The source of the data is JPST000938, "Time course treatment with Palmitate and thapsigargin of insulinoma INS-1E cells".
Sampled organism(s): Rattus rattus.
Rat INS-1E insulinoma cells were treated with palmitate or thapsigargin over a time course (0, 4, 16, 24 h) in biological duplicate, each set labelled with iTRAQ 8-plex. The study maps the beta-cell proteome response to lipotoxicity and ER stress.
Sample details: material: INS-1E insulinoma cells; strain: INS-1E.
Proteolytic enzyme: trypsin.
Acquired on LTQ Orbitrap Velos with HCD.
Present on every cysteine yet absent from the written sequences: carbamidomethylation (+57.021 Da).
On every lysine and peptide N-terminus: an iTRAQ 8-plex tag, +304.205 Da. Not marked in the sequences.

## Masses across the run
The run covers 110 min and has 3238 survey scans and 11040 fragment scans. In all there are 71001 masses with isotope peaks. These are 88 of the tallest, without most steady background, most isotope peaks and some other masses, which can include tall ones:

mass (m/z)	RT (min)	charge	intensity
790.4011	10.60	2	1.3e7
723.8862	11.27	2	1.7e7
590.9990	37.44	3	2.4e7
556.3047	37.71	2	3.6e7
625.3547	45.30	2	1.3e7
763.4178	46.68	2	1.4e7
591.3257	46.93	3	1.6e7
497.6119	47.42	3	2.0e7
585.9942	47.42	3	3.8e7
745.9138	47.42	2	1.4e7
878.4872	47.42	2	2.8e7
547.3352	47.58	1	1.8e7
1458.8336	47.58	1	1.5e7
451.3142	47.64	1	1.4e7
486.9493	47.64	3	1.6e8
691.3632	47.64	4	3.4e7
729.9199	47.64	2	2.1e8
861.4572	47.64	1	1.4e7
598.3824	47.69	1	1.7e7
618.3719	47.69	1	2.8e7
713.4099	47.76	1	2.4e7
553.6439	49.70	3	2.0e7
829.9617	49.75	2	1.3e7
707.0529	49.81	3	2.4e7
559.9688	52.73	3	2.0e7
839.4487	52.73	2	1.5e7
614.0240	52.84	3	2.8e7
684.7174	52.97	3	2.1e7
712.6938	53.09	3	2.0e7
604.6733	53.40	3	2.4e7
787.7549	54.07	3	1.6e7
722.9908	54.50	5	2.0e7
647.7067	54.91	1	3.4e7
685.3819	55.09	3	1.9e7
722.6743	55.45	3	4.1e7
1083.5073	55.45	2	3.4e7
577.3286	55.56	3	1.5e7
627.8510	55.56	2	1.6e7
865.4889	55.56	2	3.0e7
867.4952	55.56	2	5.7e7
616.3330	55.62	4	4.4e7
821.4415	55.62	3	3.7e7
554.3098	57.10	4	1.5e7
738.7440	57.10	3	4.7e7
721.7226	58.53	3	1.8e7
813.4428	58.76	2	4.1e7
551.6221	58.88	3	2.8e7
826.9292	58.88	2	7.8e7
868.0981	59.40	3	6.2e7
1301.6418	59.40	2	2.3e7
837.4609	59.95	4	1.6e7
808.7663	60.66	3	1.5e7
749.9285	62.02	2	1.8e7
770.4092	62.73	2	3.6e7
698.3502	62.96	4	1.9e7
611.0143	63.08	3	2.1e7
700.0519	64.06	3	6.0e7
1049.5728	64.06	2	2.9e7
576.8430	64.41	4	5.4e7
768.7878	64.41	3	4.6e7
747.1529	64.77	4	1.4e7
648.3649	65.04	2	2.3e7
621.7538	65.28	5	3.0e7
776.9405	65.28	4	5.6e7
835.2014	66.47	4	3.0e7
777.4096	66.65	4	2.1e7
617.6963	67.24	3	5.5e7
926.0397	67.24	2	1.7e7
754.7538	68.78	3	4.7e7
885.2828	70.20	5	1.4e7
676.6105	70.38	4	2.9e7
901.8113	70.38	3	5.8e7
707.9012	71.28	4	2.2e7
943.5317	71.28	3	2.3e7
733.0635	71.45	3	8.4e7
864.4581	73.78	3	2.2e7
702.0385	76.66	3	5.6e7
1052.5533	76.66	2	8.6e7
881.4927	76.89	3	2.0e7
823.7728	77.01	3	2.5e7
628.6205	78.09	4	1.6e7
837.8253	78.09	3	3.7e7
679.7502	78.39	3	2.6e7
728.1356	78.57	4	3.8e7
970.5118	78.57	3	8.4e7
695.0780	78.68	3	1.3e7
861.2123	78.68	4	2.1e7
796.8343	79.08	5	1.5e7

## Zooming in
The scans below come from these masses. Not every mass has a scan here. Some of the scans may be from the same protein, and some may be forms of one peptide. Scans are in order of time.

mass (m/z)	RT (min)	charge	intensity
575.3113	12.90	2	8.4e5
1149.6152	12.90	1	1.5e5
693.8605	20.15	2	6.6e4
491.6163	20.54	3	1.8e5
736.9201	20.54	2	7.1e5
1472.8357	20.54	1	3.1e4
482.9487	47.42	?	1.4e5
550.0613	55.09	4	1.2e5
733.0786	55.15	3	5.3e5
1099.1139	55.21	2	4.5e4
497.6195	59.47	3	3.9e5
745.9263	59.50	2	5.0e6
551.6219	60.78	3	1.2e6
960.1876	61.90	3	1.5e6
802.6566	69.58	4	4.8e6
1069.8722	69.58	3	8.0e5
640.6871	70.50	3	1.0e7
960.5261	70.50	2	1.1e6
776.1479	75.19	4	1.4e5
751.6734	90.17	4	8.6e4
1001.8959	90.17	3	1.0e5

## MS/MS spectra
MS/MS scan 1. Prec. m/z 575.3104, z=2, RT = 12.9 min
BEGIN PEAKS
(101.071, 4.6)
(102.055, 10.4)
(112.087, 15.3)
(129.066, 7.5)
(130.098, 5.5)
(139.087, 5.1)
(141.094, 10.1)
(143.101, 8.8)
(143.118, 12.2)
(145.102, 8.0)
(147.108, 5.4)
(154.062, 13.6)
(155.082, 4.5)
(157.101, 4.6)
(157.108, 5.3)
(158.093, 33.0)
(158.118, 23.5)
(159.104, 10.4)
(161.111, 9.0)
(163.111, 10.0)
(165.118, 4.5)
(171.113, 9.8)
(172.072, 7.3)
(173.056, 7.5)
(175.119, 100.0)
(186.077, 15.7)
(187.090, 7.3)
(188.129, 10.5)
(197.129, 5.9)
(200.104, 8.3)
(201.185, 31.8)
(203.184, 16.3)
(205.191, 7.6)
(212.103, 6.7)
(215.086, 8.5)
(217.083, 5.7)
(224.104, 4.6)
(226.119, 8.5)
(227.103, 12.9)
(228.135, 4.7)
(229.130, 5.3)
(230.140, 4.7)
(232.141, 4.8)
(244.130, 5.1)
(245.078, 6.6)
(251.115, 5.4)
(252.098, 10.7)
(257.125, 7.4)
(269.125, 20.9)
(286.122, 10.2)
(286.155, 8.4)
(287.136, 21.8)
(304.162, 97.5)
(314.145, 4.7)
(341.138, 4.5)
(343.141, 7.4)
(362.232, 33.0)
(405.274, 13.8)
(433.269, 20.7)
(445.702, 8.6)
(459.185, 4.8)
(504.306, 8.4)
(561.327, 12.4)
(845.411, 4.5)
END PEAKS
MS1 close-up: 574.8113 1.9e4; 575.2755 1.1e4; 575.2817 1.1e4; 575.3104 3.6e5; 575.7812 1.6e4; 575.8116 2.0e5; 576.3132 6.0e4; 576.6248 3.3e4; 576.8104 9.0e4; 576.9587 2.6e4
Peak assignments:
- 175.119: y1
- 304.162: y2
- 362.232: b1
- 158.093: y1-NH3
- 287.136: y2-NH3
- 433.269: b2
- 112.087: imm R-NH3
- 405.274: a2
- 561.327: b4
- 143.118: int(GL-CO)
- 102.055: imm E
- 171.113: int(GL)
- 504.306: b3
- 200.104: int(AAG)
- 129.066: int(AG)
- 173.056: int(GD)
- 245.078: int(DE)
- 217.083: int(DE-CO)
- 157.108: y1-H2O
- 459.185: y4-NH3
- 228.135: int(GLG)
- 101.071: int(AG-CO)
Interpretation: GAAGLGDER
Est. probability: 0.98

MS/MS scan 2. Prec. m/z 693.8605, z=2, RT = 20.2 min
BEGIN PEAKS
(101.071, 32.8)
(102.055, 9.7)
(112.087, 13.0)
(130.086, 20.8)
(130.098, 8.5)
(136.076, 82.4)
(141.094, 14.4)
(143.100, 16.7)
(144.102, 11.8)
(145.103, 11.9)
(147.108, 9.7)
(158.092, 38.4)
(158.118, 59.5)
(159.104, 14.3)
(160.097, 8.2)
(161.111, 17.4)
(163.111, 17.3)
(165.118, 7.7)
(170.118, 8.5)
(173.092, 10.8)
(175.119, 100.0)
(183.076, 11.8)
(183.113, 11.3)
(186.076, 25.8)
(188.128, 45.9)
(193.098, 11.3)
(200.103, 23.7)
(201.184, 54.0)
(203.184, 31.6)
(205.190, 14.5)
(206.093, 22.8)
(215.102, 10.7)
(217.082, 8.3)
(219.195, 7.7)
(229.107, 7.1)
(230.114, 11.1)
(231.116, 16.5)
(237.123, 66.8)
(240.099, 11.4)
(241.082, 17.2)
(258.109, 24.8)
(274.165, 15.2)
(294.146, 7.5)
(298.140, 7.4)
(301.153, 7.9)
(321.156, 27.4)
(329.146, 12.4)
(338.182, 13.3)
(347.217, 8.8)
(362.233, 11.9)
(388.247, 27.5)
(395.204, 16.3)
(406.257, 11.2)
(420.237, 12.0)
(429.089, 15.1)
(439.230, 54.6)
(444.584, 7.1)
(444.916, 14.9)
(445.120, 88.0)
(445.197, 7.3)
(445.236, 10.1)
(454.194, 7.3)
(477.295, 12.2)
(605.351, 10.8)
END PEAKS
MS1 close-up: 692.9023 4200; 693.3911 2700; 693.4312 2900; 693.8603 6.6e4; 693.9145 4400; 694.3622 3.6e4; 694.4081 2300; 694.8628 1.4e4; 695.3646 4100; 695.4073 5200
Peak assignments:
- 175.119: y1
- 136.076: imm Y
- 439.230: y3
- 158.092: y1-NH3
- 101.071: imm Q
- 321.156: y2-NH3
- 338.182: y2
- 112.087: imm R-NH3
- 329.146: int(AQE)
- 477.295: b2
- 406.257: b1
- 605.351: b3
- 102.055: imm E
- 445.197: int(EVDT)
Interpretation: TAQEVDTYR
Est. probability: 0.99

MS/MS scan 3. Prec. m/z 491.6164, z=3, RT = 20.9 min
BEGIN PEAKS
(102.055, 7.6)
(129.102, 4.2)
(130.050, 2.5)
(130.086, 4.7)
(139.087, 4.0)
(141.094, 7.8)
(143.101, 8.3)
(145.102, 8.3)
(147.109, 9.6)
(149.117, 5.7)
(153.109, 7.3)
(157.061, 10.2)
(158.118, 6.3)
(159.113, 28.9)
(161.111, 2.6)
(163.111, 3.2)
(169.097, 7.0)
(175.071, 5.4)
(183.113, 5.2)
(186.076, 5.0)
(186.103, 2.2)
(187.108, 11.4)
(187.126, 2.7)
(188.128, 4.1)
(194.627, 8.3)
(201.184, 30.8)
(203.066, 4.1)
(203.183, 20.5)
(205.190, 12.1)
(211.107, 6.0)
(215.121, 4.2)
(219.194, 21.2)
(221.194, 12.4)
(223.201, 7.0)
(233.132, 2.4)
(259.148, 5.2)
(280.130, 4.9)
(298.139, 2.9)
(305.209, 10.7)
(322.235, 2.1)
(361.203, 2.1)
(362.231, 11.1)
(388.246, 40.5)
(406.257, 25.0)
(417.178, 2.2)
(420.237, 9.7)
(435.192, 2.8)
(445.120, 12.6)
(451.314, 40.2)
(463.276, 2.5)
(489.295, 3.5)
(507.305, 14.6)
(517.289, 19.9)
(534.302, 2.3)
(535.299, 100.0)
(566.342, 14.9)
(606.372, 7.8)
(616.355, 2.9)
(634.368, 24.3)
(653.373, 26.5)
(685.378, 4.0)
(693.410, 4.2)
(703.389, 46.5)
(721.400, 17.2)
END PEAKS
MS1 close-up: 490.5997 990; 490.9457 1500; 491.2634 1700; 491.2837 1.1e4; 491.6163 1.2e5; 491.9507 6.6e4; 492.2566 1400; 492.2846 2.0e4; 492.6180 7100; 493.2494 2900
Peak assignments:
- 535.299: b2
- 703.389: b4-H2O
- 451.314: y1
- 159.113: int(VS-CO)
- 653.373: y3
- 406.257: b1
- 634.368: b3
- 517.289: b2-H2O
- 721.400: b4
- 566.342: y2
- 507.305: a2
- 187.108: int(VS)
- 305.209: intact tag
- 420.237: y5(2+)
- 606.372: a3
- 102.055: imm E
- 169.097: int(VS-H2O)
- 175.071: int(SD-CO)
- 693.410: a4
- 203.066: int(SD)
- 616.355: b3-H2O
Interpretation: TEVSVSDK
Est. probability: 0.99

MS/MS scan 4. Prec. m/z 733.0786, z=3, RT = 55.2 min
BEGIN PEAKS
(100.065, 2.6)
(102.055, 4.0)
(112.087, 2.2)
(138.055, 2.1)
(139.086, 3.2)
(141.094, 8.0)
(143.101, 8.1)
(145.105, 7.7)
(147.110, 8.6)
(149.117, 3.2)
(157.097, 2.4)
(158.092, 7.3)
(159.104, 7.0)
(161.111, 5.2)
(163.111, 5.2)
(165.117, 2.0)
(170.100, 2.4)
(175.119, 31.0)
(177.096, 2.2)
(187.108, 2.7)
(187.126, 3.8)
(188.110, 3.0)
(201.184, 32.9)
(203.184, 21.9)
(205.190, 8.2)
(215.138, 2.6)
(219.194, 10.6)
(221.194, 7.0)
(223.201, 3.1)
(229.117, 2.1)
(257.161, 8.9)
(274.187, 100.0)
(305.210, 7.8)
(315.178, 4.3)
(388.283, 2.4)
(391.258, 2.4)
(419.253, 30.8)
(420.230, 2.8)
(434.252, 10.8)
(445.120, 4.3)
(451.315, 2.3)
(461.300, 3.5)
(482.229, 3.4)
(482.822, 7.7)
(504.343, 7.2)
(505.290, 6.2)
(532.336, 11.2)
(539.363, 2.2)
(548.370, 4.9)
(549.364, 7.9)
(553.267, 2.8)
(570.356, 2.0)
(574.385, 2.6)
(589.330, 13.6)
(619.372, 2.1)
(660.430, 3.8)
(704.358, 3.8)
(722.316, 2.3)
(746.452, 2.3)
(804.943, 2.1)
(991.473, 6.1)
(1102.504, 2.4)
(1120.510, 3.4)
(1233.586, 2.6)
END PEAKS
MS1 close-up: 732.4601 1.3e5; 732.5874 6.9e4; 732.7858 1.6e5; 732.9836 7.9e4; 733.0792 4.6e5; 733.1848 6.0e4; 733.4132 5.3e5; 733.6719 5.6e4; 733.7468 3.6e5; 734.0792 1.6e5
Peak assignments:
- 274.187: y2
- 175.119: y1
- 419.253: b1
- 589.330: y5
- 532.336: b2
- 257.161: y2-NH3
- 305.210: intact tag
- 482.822: b3(2+)
- 158.092: y1-NH3
- 504.343: a2
- 991.473: y9
- 102.055: imm E
- 704.358: y6
- 1120.510: y10
- 1233.586: y11
- 1102.504: y10-H2O
- 391.258: a1
- 539.363: b4(2+)
- 112.087: imm R-NH3
- 229.117: int(DL)
- 804.943: b9(2+)
Interpretation: NLKLEGTEDLSDVR
Est. probability: 0.99

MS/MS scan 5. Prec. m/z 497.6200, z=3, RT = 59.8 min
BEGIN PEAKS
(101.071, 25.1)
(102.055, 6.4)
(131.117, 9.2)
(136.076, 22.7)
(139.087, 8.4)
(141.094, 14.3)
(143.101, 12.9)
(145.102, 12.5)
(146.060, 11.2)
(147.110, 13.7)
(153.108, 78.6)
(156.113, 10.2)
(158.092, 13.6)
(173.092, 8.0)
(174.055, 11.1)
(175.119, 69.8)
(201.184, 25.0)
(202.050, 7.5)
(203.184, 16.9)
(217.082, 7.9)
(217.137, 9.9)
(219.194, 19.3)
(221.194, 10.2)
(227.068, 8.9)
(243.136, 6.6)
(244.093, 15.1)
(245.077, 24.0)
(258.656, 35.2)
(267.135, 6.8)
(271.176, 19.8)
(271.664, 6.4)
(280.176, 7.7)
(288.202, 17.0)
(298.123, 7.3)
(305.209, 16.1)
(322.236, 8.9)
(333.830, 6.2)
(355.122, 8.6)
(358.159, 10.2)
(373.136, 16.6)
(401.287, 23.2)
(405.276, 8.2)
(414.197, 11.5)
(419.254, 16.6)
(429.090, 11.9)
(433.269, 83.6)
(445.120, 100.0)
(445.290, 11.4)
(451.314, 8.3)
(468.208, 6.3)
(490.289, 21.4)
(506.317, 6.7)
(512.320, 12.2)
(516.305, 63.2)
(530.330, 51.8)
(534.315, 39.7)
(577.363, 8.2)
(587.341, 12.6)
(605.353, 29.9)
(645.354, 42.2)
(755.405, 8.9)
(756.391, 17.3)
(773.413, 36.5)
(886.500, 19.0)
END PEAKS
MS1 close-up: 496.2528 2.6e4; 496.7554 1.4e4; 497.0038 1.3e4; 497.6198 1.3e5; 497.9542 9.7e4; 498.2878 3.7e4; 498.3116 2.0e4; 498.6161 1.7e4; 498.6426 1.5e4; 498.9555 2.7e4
Peak assignments:
- 433.269: b1
- 175.119: y1
- 516.305: b2-H2O
- 530.330: y4
- 645.354: y5
- 534.315: b2
- 773.413: y6
- 605.353: b3
- 101.071: imm Q
- 245.077: int(DE)
- 401.287: y3
- 271.176: y2-NH3
- 886.500: y7
- 756.391: y6-NH3
- 288.202: y2
- 373.136: int(QDE)
- 305.209: intact tag
- 244.093: int(QD)
- 158.092: y1-NH3
- 587.341: b3-H2O
- 512.320: y4-H2O
- 358.159: int(DEL)
- 755.405: y6-H2O
- 227.068: int(DE-H2O)
- 355.122: int(QDE-H2O)
- 577.363: a3
- 405.276: a1
- 173.092: int(TA)
- 217.082: int(DE-CO)
- 506.317: a2
- 243.136: int(EL)
- 102.055: imm E
Interpretation: QTALQDELLR
Est. probability: 0.99

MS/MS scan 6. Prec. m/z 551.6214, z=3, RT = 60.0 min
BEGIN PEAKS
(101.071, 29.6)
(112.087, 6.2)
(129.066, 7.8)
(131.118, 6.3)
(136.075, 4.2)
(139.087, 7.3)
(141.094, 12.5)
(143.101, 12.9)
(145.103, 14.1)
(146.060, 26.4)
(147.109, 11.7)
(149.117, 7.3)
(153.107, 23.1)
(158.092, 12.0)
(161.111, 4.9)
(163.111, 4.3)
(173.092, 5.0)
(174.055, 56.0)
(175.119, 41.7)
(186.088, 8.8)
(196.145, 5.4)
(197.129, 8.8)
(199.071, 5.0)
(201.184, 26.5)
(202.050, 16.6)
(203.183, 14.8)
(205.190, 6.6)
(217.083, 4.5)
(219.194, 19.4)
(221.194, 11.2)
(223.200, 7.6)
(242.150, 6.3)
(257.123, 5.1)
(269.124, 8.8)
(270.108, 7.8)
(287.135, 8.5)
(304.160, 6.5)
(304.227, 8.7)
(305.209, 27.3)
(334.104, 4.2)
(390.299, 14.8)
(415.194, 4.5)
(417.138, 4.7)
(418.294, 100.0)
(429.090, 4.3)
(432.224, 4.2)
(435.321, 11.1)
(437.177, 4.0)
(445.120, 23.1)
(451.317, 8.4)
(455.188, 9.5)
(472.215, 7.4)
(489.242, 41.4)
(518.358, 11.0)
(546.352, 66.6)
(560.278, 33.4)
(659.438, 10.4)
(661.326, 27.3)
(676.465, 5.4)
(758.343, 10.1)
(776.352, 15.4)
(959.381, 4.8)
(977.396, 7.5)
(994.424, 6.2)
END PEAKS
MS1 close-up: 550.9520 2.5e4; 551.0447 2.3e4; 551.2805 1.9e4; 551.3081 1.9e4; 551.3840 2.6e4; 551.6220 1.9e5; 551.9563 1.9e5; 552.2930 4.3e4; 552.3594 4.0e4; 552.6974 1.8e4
Peak assignments:
- 418.294: b1
- 546.352: b2
- 175.119: y1
- 489.242: y4
- 560.278: y5
- 101.071: imm Q
- 305.209: intact tag
- 661.326: y6
- 776.352: y7
- 390.299: a1
- 158.092: y1-NH3
- 518.358: a2
- 659.438: b3
- 758.343: y7-H2O
- 186.088: int(GQ)
- 287.135: y2-NH3
- 129.066: int(AG)
- 977.396: y8-NH3
- 472.215: y4-NH3
- 304.160: y2
- 242.150: int(QI)
- 994.424: y8
- 112.087: imm R-NH3
- 257.123: int(AGQ)
- 173.092: int(TA)
- 199.071: int(DT-H2O)
- 217.083: int(DT)
- 415.194: y3-NH3
- 334.104: int(W[+31.9898]D)
- 432.224: y3
Interpretation: LQIW[+31.9898]DTAGQER
Est. probability: 0.20
Could also be: LQLW[+31.9898]DTAGQER, 0.20; IQIW[+31.9898]DTAGQER, 0.20; IQLW[+31.9898]DTAGQER, 0.20
Leucine and isoleucine cannot be told apart here.

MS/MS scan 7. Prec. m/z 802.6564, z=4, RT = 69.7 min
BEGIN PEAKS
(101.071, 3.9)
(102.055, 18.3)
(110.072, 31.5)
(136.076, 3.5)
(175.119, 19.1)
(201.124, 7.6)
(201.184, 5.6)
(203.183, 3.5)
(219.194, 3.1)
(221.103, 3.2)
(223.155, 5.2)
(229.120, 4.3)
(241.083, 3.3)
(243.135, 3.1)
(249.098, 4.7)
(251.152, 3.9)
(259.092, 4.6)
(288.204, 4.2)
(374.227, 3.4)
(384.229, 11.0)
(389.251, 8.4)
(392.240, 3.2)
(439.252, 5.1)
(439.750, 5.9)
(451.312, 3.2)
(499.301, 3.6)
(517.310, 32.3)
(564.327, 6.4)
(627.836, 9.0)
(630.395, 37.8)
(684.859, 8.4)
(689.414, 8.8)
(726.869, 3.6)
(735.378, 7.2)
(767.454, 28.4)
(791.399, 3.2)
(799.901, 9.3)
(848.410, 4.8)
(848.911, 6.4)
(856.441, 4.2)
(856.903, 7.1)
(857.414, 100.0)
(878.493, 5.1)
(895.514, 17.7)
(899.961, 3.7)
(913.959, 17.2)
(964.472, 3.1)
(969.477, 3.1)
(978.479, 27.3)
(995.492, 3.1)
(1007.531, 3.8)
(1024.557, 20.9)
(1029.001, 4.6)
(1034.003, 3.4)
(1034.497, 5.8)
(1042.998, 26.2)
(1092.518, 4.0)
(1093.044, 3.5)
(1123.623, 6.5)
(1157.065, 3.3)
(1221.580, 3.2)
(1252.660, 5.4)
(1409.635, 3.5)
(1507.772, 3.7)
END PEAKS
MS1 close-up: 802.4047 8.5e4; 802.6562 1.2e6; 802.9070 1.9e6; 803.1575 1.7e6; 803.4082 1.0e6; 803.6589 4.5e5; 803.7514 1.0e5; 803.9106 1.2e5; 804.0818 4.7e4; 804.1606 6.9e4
Peak assignments:
- 857.414: b12(2+)
- 630.395: y5
- 517.310: y4
- 110.072: imm H
- 767.454: y6
- 978.479: b14(2+)
- 1042.998: b15(2+)
- 1024.557: y8
- 175.119: y1
- 102.055: imm E
- 895.514: y7
- 913.959: b13(2+)
- 384.229: y6(2+)
- 799.901: b11(2+)
- 627.836: b8(2+)
- 684.859: b9(2+)
- 389.251: y3
- 201.124: int(DI-CO)
- 735.378: b10(2+)
- 1123.623: y9
- 848.911: b12-NH3(2+)
- 564.327: b3
- 439.750: y7-NH3(2+)
- 1034.497: b15-NH3(2+)
- 1252.660: y10
- 223.155: int(HI-CO)
- 878.493: y7-NH3
- 439.252: y7-H2O(2+)
- 848.410: b12-H2O(2+)
- 259.092: int(EE)
- 229.120: int(DI)
- 288.204: y2
- 856.441: b5
- 251.152: int(HI)
- 101.071: imm Q
- 1007.531: y8-NH3
- 499.301: y4-H2O
- 726.869: b10-NH3(2+)
- 136.076: imm Y
- 1034.003: b15-H2O(2+)
- 241.083: int(EE-H2O)
- 1157.065: b17(2+)
- 791.399: b11-NH3(2+)
- 392.240: b1
- 969.477: b14-H2O(2+)
- 243.135: int(LE)
Interpretation: STAYERLENTEDIEEVEQHIQTIR
Est. probability: 0.99

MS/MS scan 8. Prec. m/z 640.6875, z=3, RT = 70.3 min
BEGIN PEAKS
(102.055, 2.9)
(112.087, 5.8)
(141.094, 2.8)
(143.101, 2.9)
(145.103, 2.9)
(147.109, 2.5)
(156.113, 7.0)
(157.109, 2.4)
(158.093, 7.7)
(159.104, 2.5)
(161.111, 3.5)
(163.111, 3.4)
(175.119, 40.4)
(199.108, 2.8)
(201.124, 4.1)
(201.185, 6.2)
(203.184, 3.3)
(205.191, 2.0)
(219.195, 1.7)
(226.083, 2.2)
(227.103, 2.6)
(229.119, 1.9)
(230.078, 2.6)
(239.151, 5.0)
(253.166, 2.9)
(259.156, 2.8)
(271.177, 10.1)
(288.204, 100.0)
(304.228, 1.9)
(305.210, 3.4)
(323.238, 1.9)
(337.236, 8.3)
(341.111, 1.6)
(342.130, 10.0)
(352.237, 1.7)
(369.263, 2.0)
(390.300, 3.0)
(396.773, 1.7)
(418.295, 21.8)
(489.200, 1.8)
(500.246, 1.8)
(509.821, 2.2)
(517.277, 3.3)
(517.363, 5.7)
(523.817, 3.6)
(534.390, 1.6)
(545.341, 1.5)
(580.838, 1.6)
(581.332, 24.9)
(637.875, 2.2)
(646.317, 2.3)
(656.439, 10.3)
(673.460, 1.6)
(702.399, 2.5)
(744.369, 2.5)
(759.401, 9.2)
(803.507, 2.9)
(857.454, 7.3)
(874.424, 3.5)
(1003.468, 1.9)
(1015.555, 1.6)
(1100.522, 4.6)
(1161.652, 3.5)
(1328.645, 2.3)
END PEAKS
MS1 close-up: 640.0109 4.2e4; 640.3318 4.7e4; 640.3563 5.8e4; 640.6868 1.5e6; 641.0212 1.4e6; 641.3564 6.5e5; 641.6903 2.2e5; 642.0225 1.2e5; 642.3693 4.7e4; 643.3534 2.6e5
Peak assignments:
- 288.204: y2
- 175.119: y1
- 581.332: b7(2+)
- 418.295: b1
- 656.439: b3-NH3
- 271.177: y2-NH3
- 342.130: int(PED)
- 759.401: y6
- 337.236: b3(2+)
- 158.093: y1-NH3
- 112.087: imm R-NH3
- 517.363: b2
- 1100.522: y9
- 201.124: int(DL-CO)
- 523.817: b6(2+)
- 874.424: y7
- 1161.652: b7
- 305.210: intact tag
- 517.277: y4
- 390.300: a1
- 102.055: imm E
- 803.507: b4-NH3
- 199.108: int(PE-CO)
- 227.103: int(PE)
- 230.078: int(ND)
- 702.399: b9(2+)
- 157.109: y1-H2O
- 646.317: y5
- 637.875: b8(2+)
- 1003.468: y8
- 229.119: int(DL)
- 489.200: int(FPED)
- 500.246: y4-NH3
- 673.460: b3
Interpretation: LVRFPEDLENDIR
Est. probability: 0.99

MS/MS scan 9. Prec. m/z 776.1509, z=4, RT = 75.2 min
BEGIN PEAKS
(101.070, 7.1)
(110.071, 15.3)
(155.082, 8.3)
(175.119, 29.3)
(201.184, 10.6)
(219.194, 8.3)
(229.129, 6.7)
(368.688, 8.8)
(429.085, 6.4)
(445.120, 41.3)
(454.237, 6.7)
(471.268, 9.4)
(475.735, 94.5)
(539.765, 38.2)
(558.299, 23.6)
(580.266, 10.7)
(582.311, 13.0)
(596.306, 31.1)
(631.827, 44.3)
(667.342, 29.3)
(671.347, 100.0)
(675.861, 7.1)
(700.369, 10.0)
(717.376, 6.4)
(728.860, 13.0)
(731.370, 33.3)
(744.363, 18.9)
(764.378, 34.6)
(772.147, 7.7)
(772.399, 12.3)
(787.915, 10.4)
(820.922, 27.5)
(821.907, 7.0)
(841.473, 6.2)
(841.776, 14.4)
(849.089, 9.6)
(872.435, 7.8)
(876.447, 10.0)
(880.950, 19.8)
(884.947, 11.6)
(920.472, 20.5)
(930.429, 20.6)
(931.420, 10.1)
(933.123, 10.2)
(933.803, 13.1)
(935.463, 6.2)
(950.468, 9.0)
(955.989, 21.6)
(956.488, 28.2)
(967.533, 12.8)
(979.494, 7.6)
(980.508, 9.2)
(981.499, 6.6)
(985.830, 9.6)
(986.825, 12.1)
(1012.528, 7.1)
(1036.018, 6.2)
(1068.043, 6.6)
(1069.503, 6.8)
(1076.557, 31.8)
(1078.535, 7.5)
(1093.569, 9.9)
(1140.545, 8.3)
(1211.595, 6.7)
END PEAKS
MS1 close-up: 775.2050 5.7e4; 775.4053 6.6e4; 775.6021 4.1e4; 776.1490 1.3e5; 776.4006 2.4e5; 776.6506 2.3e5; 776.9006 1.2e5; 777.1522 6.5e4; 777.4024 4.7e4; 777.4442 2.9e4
Peak assignments:
- 671.347: y13(2+)
- 475.735: b5(2+)
- 631.827: b8(2+)
- 539.765: b6(2+)
- 764.378: y15(2+)
- 731.370: b10(2+)
- 1076.557: y21(2+)
- 596.306: b7(2+)
- 175.119: y1
- 667.342: b9(2+)
- 956.488: y19(2+) iso1
- 820.922: y16(2+)
- 558.299: y5
- 955.989: y19(2+)
- 930.429: y9
- 920.472: y18(2+)
- 880.950: b13(2+)
- 744.363: y7
- 728.860: y14(2+)
- 884.947: y17(2+)
- 580.266: b2
- 787.915: b11(2+)
- 931.420: y9 iso1
- 876.447: y17-NH3(2+)
- 471.268: y4
- 950.468: b5
- 368.688: b3(2+)
- 1140.545: y11-NH3
- 872.435: b13-NH3(2+)
- 1078.535: b6
- 101.070: imm Q
- 1012.528: y20(2+)
- 1069.503: y10-NH3
- 229.129: y2-NH3
- 454.237: y4-NH3
- 1068.043: y21-NH3(2+)
Interpretation: CDRVDQLAAQLADLAARGEGESPQAR
Est. probability: 0.90

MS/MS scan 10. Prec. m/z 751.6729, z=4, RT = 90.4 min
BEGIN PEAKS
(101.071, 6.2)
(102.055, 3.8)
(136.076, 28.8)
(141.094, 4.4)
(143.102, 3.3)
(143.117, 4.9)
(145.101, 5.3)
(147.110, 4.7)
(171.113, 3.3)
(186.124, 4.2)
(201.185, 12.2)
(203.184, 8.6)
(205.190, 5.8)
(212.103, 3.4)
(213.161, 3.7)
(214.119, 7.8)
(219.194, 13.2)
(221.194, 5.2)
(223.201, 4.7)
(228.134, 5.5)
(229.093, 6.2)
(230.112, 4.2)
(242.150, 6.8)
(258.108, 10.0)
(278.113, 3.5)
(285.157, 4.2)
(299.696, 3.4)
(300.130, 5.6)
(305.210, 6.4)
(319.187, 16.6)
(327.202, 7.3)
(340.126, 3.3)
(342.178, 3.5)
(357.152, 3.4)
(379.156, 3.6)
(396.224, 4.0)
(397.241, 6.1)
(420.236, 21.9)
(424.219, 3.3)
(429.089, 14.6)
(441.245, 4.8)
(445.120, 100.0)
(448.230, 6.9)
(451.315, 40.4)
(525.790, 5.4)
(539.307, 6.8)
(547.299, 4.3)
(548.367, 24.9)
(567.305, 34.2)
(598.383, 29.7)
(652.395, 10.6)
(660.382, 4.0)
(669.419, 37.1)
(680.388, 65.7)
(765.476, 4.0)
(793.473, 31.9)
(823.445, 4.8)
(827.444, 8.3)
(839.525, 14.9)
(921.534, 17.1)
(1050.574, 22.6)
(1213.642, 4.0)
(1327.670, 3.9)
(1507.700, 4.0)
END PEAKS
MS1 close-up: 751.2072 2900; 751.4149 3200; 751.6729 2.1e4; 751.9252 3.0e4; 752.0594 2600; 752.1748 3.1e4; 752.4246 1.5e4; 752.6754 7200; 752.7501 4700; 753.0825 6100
Peak assignments:
- 680.388: b3
- 451.315: y1
- 669.419: y3
- 567.305: b2
- 793.473: b4
- 598.383: y2
- 136.076: imm Y
- 1050.574: b6
- 420.236: b1
- 921.534: b5
- 839.525: y5
- 652.395: a3
- 258.108: int(QE)
- 214.119: int(NV)
- 327.202: int(LNV)
- 242.150: int(LQ)
- 539.307: a2
- 305.210: intact tag
- 101.071: imm Q
- 229.093: int(NN)
- 300.130: int(NNA)
- 228.134: int(LN)
- 143.117: int(GL-CO)
- 441.245: int(LVNN)
- 230.112: int(QE-CO)
- 285.157: int(GLN)
- 186.124: int(NV-CO)
- 1213.642: b7
- 765.476: y4-NH3
- 1327.670: b9
- 102.055: imm E
- 213.161: int(VL)
- 278.113: int(YGG)
- 342.178: int(GGLN)
- 357.152: int(NNAG)
- 299.696: y2(2+)
- 171.113: int(GL)
Interpretation: DFLLQEYGGLNVLVNNAGIAFK
Est. probability: 0.99

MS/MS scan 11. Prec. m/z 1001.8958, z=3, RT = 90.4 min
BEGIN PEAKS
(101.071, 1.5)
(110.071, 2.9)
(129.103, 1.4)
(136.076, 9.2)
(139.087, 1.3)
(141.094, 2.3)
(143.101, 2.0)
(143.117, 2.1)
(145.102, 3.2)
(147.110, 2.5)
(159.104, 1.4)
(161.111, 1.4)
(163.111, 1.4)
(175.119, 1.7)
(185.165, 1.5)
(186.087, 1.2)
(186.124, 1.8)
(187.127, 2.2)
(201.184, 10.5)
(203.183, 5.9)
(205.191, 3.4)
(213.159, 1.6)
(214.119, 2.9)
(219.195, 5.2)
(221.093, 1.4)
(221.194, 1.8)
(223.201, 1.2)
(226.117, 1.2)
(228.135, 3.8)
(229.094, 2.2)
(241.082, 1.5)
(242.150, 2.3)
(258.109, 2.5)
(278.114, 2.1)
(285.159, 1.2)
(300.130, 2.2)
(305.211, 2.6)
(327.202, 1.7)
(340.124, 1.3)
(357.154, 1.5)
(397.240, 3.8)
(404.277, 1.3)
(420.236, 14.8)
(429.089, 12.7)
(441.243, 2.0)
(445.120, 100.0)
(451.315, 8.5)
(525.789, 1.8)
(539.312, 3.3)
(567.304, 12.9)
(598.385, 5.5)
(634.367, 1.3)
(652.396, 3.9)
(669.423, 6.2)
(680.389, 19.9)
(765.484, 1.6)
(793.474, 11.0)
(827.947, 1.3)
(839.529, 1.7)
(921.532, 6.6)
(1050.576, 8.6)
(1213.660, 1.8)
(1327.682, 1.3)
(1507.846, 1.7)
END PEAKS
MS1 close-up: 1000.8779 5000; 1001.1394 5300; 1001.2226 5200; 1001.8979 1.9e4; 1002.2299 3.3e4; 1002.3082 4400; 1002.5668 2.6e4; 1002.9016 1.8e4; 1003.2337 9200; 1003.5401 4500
The same neutral mass as scan 10, at another charge and at about the same time. The peaks in common include that scan's b4, b5, b6, b9, y1, y2, y3 and y5.
Peak assignments:
- 680.389: b3
- 420.236: b1
- 567.304: b2
- 793.474: b4
- 136.076: imm Y
- 1050.576: b6
- 451.315: y1
- 921.532: b5
- 669.423: y3
- 598.385: y2
- 652.396: a3
- 228.135: int(GGL)
- 539.312: a2
- 305.211: intact tag
- 242.150: int(AGI)
- 300.130: int(NNA)
- 278.114: int(YGG)
- 441.243: int(LVNN)
- 327.202: int(LNV)
- 839.529: y5
- 765.484: y4-NH3
- 101.071: imm Q
- 357.154: int(NNAG)
- 1327.682: b9
- 285.159: int(GLN)
Interpretation: DFLLQEYGGLNVLVNNAGIAFK
Est. probability: 0.99

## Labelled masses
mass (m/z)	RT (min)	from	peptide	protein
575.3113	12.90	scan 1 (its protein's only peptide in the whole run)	GAAGLGDER	Epb41l4b (rests on one peptide)
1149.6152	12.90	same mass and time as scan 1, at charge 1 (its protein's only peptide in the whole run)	GAAGLGDER	Epb41l4b (rests on one peptide)
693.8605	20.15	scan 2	TAQEVDTYR	Ddx5
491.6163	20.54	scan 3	TEVSVSDK	Cmas
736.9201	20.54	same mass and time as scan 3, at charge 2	TEVSVSDK	Cmas
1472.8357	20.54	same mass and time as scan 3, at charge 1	TEVSVSDK	Cmas
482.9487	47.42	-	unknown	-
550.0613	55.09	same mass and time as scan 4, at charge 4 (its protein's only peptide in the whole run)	NLKLEGTEDLSDVR	Ncaph (rests on one peptide)
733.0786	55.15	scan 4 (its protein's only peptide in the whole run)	NLKLEGTEDLSDVR	Ncaph (rests on one peptide)
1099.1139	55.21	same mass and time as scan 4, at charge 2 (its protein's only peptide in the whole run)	NLKLEGTEDLSDVR	Ncaph (rests on one peptide)
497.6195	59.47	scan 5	QTALQDELLR	Trip11
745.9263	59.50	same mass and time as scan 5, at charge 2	QTALQDELLR	Trip11
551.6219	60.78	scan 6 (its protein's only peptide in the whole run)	LQIW[+31.9898]DTAGQER (I or L uncertain)	Rab1A (or a close relative) (rests on one peptide)
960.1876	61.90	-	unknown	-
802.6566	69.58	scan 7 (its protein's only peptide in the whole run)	STAYERLENTEDIEEVEQHIQTIR	Lmbrd1 (rests on one peptide)
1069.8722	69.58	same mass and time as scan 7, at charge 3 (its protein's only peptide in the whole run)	STAYERLENTEDIEEVEQHIQTIR	Lmbrd1 (rests on one peptide)
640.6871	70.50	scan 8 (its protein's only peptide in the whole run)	LVRFPEDLENDIR	Hat1 (rests on one peptide)
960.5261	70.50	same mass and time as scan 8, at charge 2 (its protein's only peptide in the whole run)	LVRFPEDLENDIR	Hat1 (rests on one peptide)
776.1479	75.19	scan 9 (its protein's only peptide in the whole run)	CDRVDQLAAQLADLAARGEGESPQAR	Vcl (rests on one peptide)
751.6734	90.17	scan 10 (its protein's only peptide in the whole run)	DFLLQEYGGLNVLVNNAGIAFK	Cbr1 (rests on one peptide)
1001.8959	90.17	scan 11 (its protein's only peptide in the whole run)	DFLLQEYGGLNVLVNNAGIAFK	Cbr1 (rests on one peptide)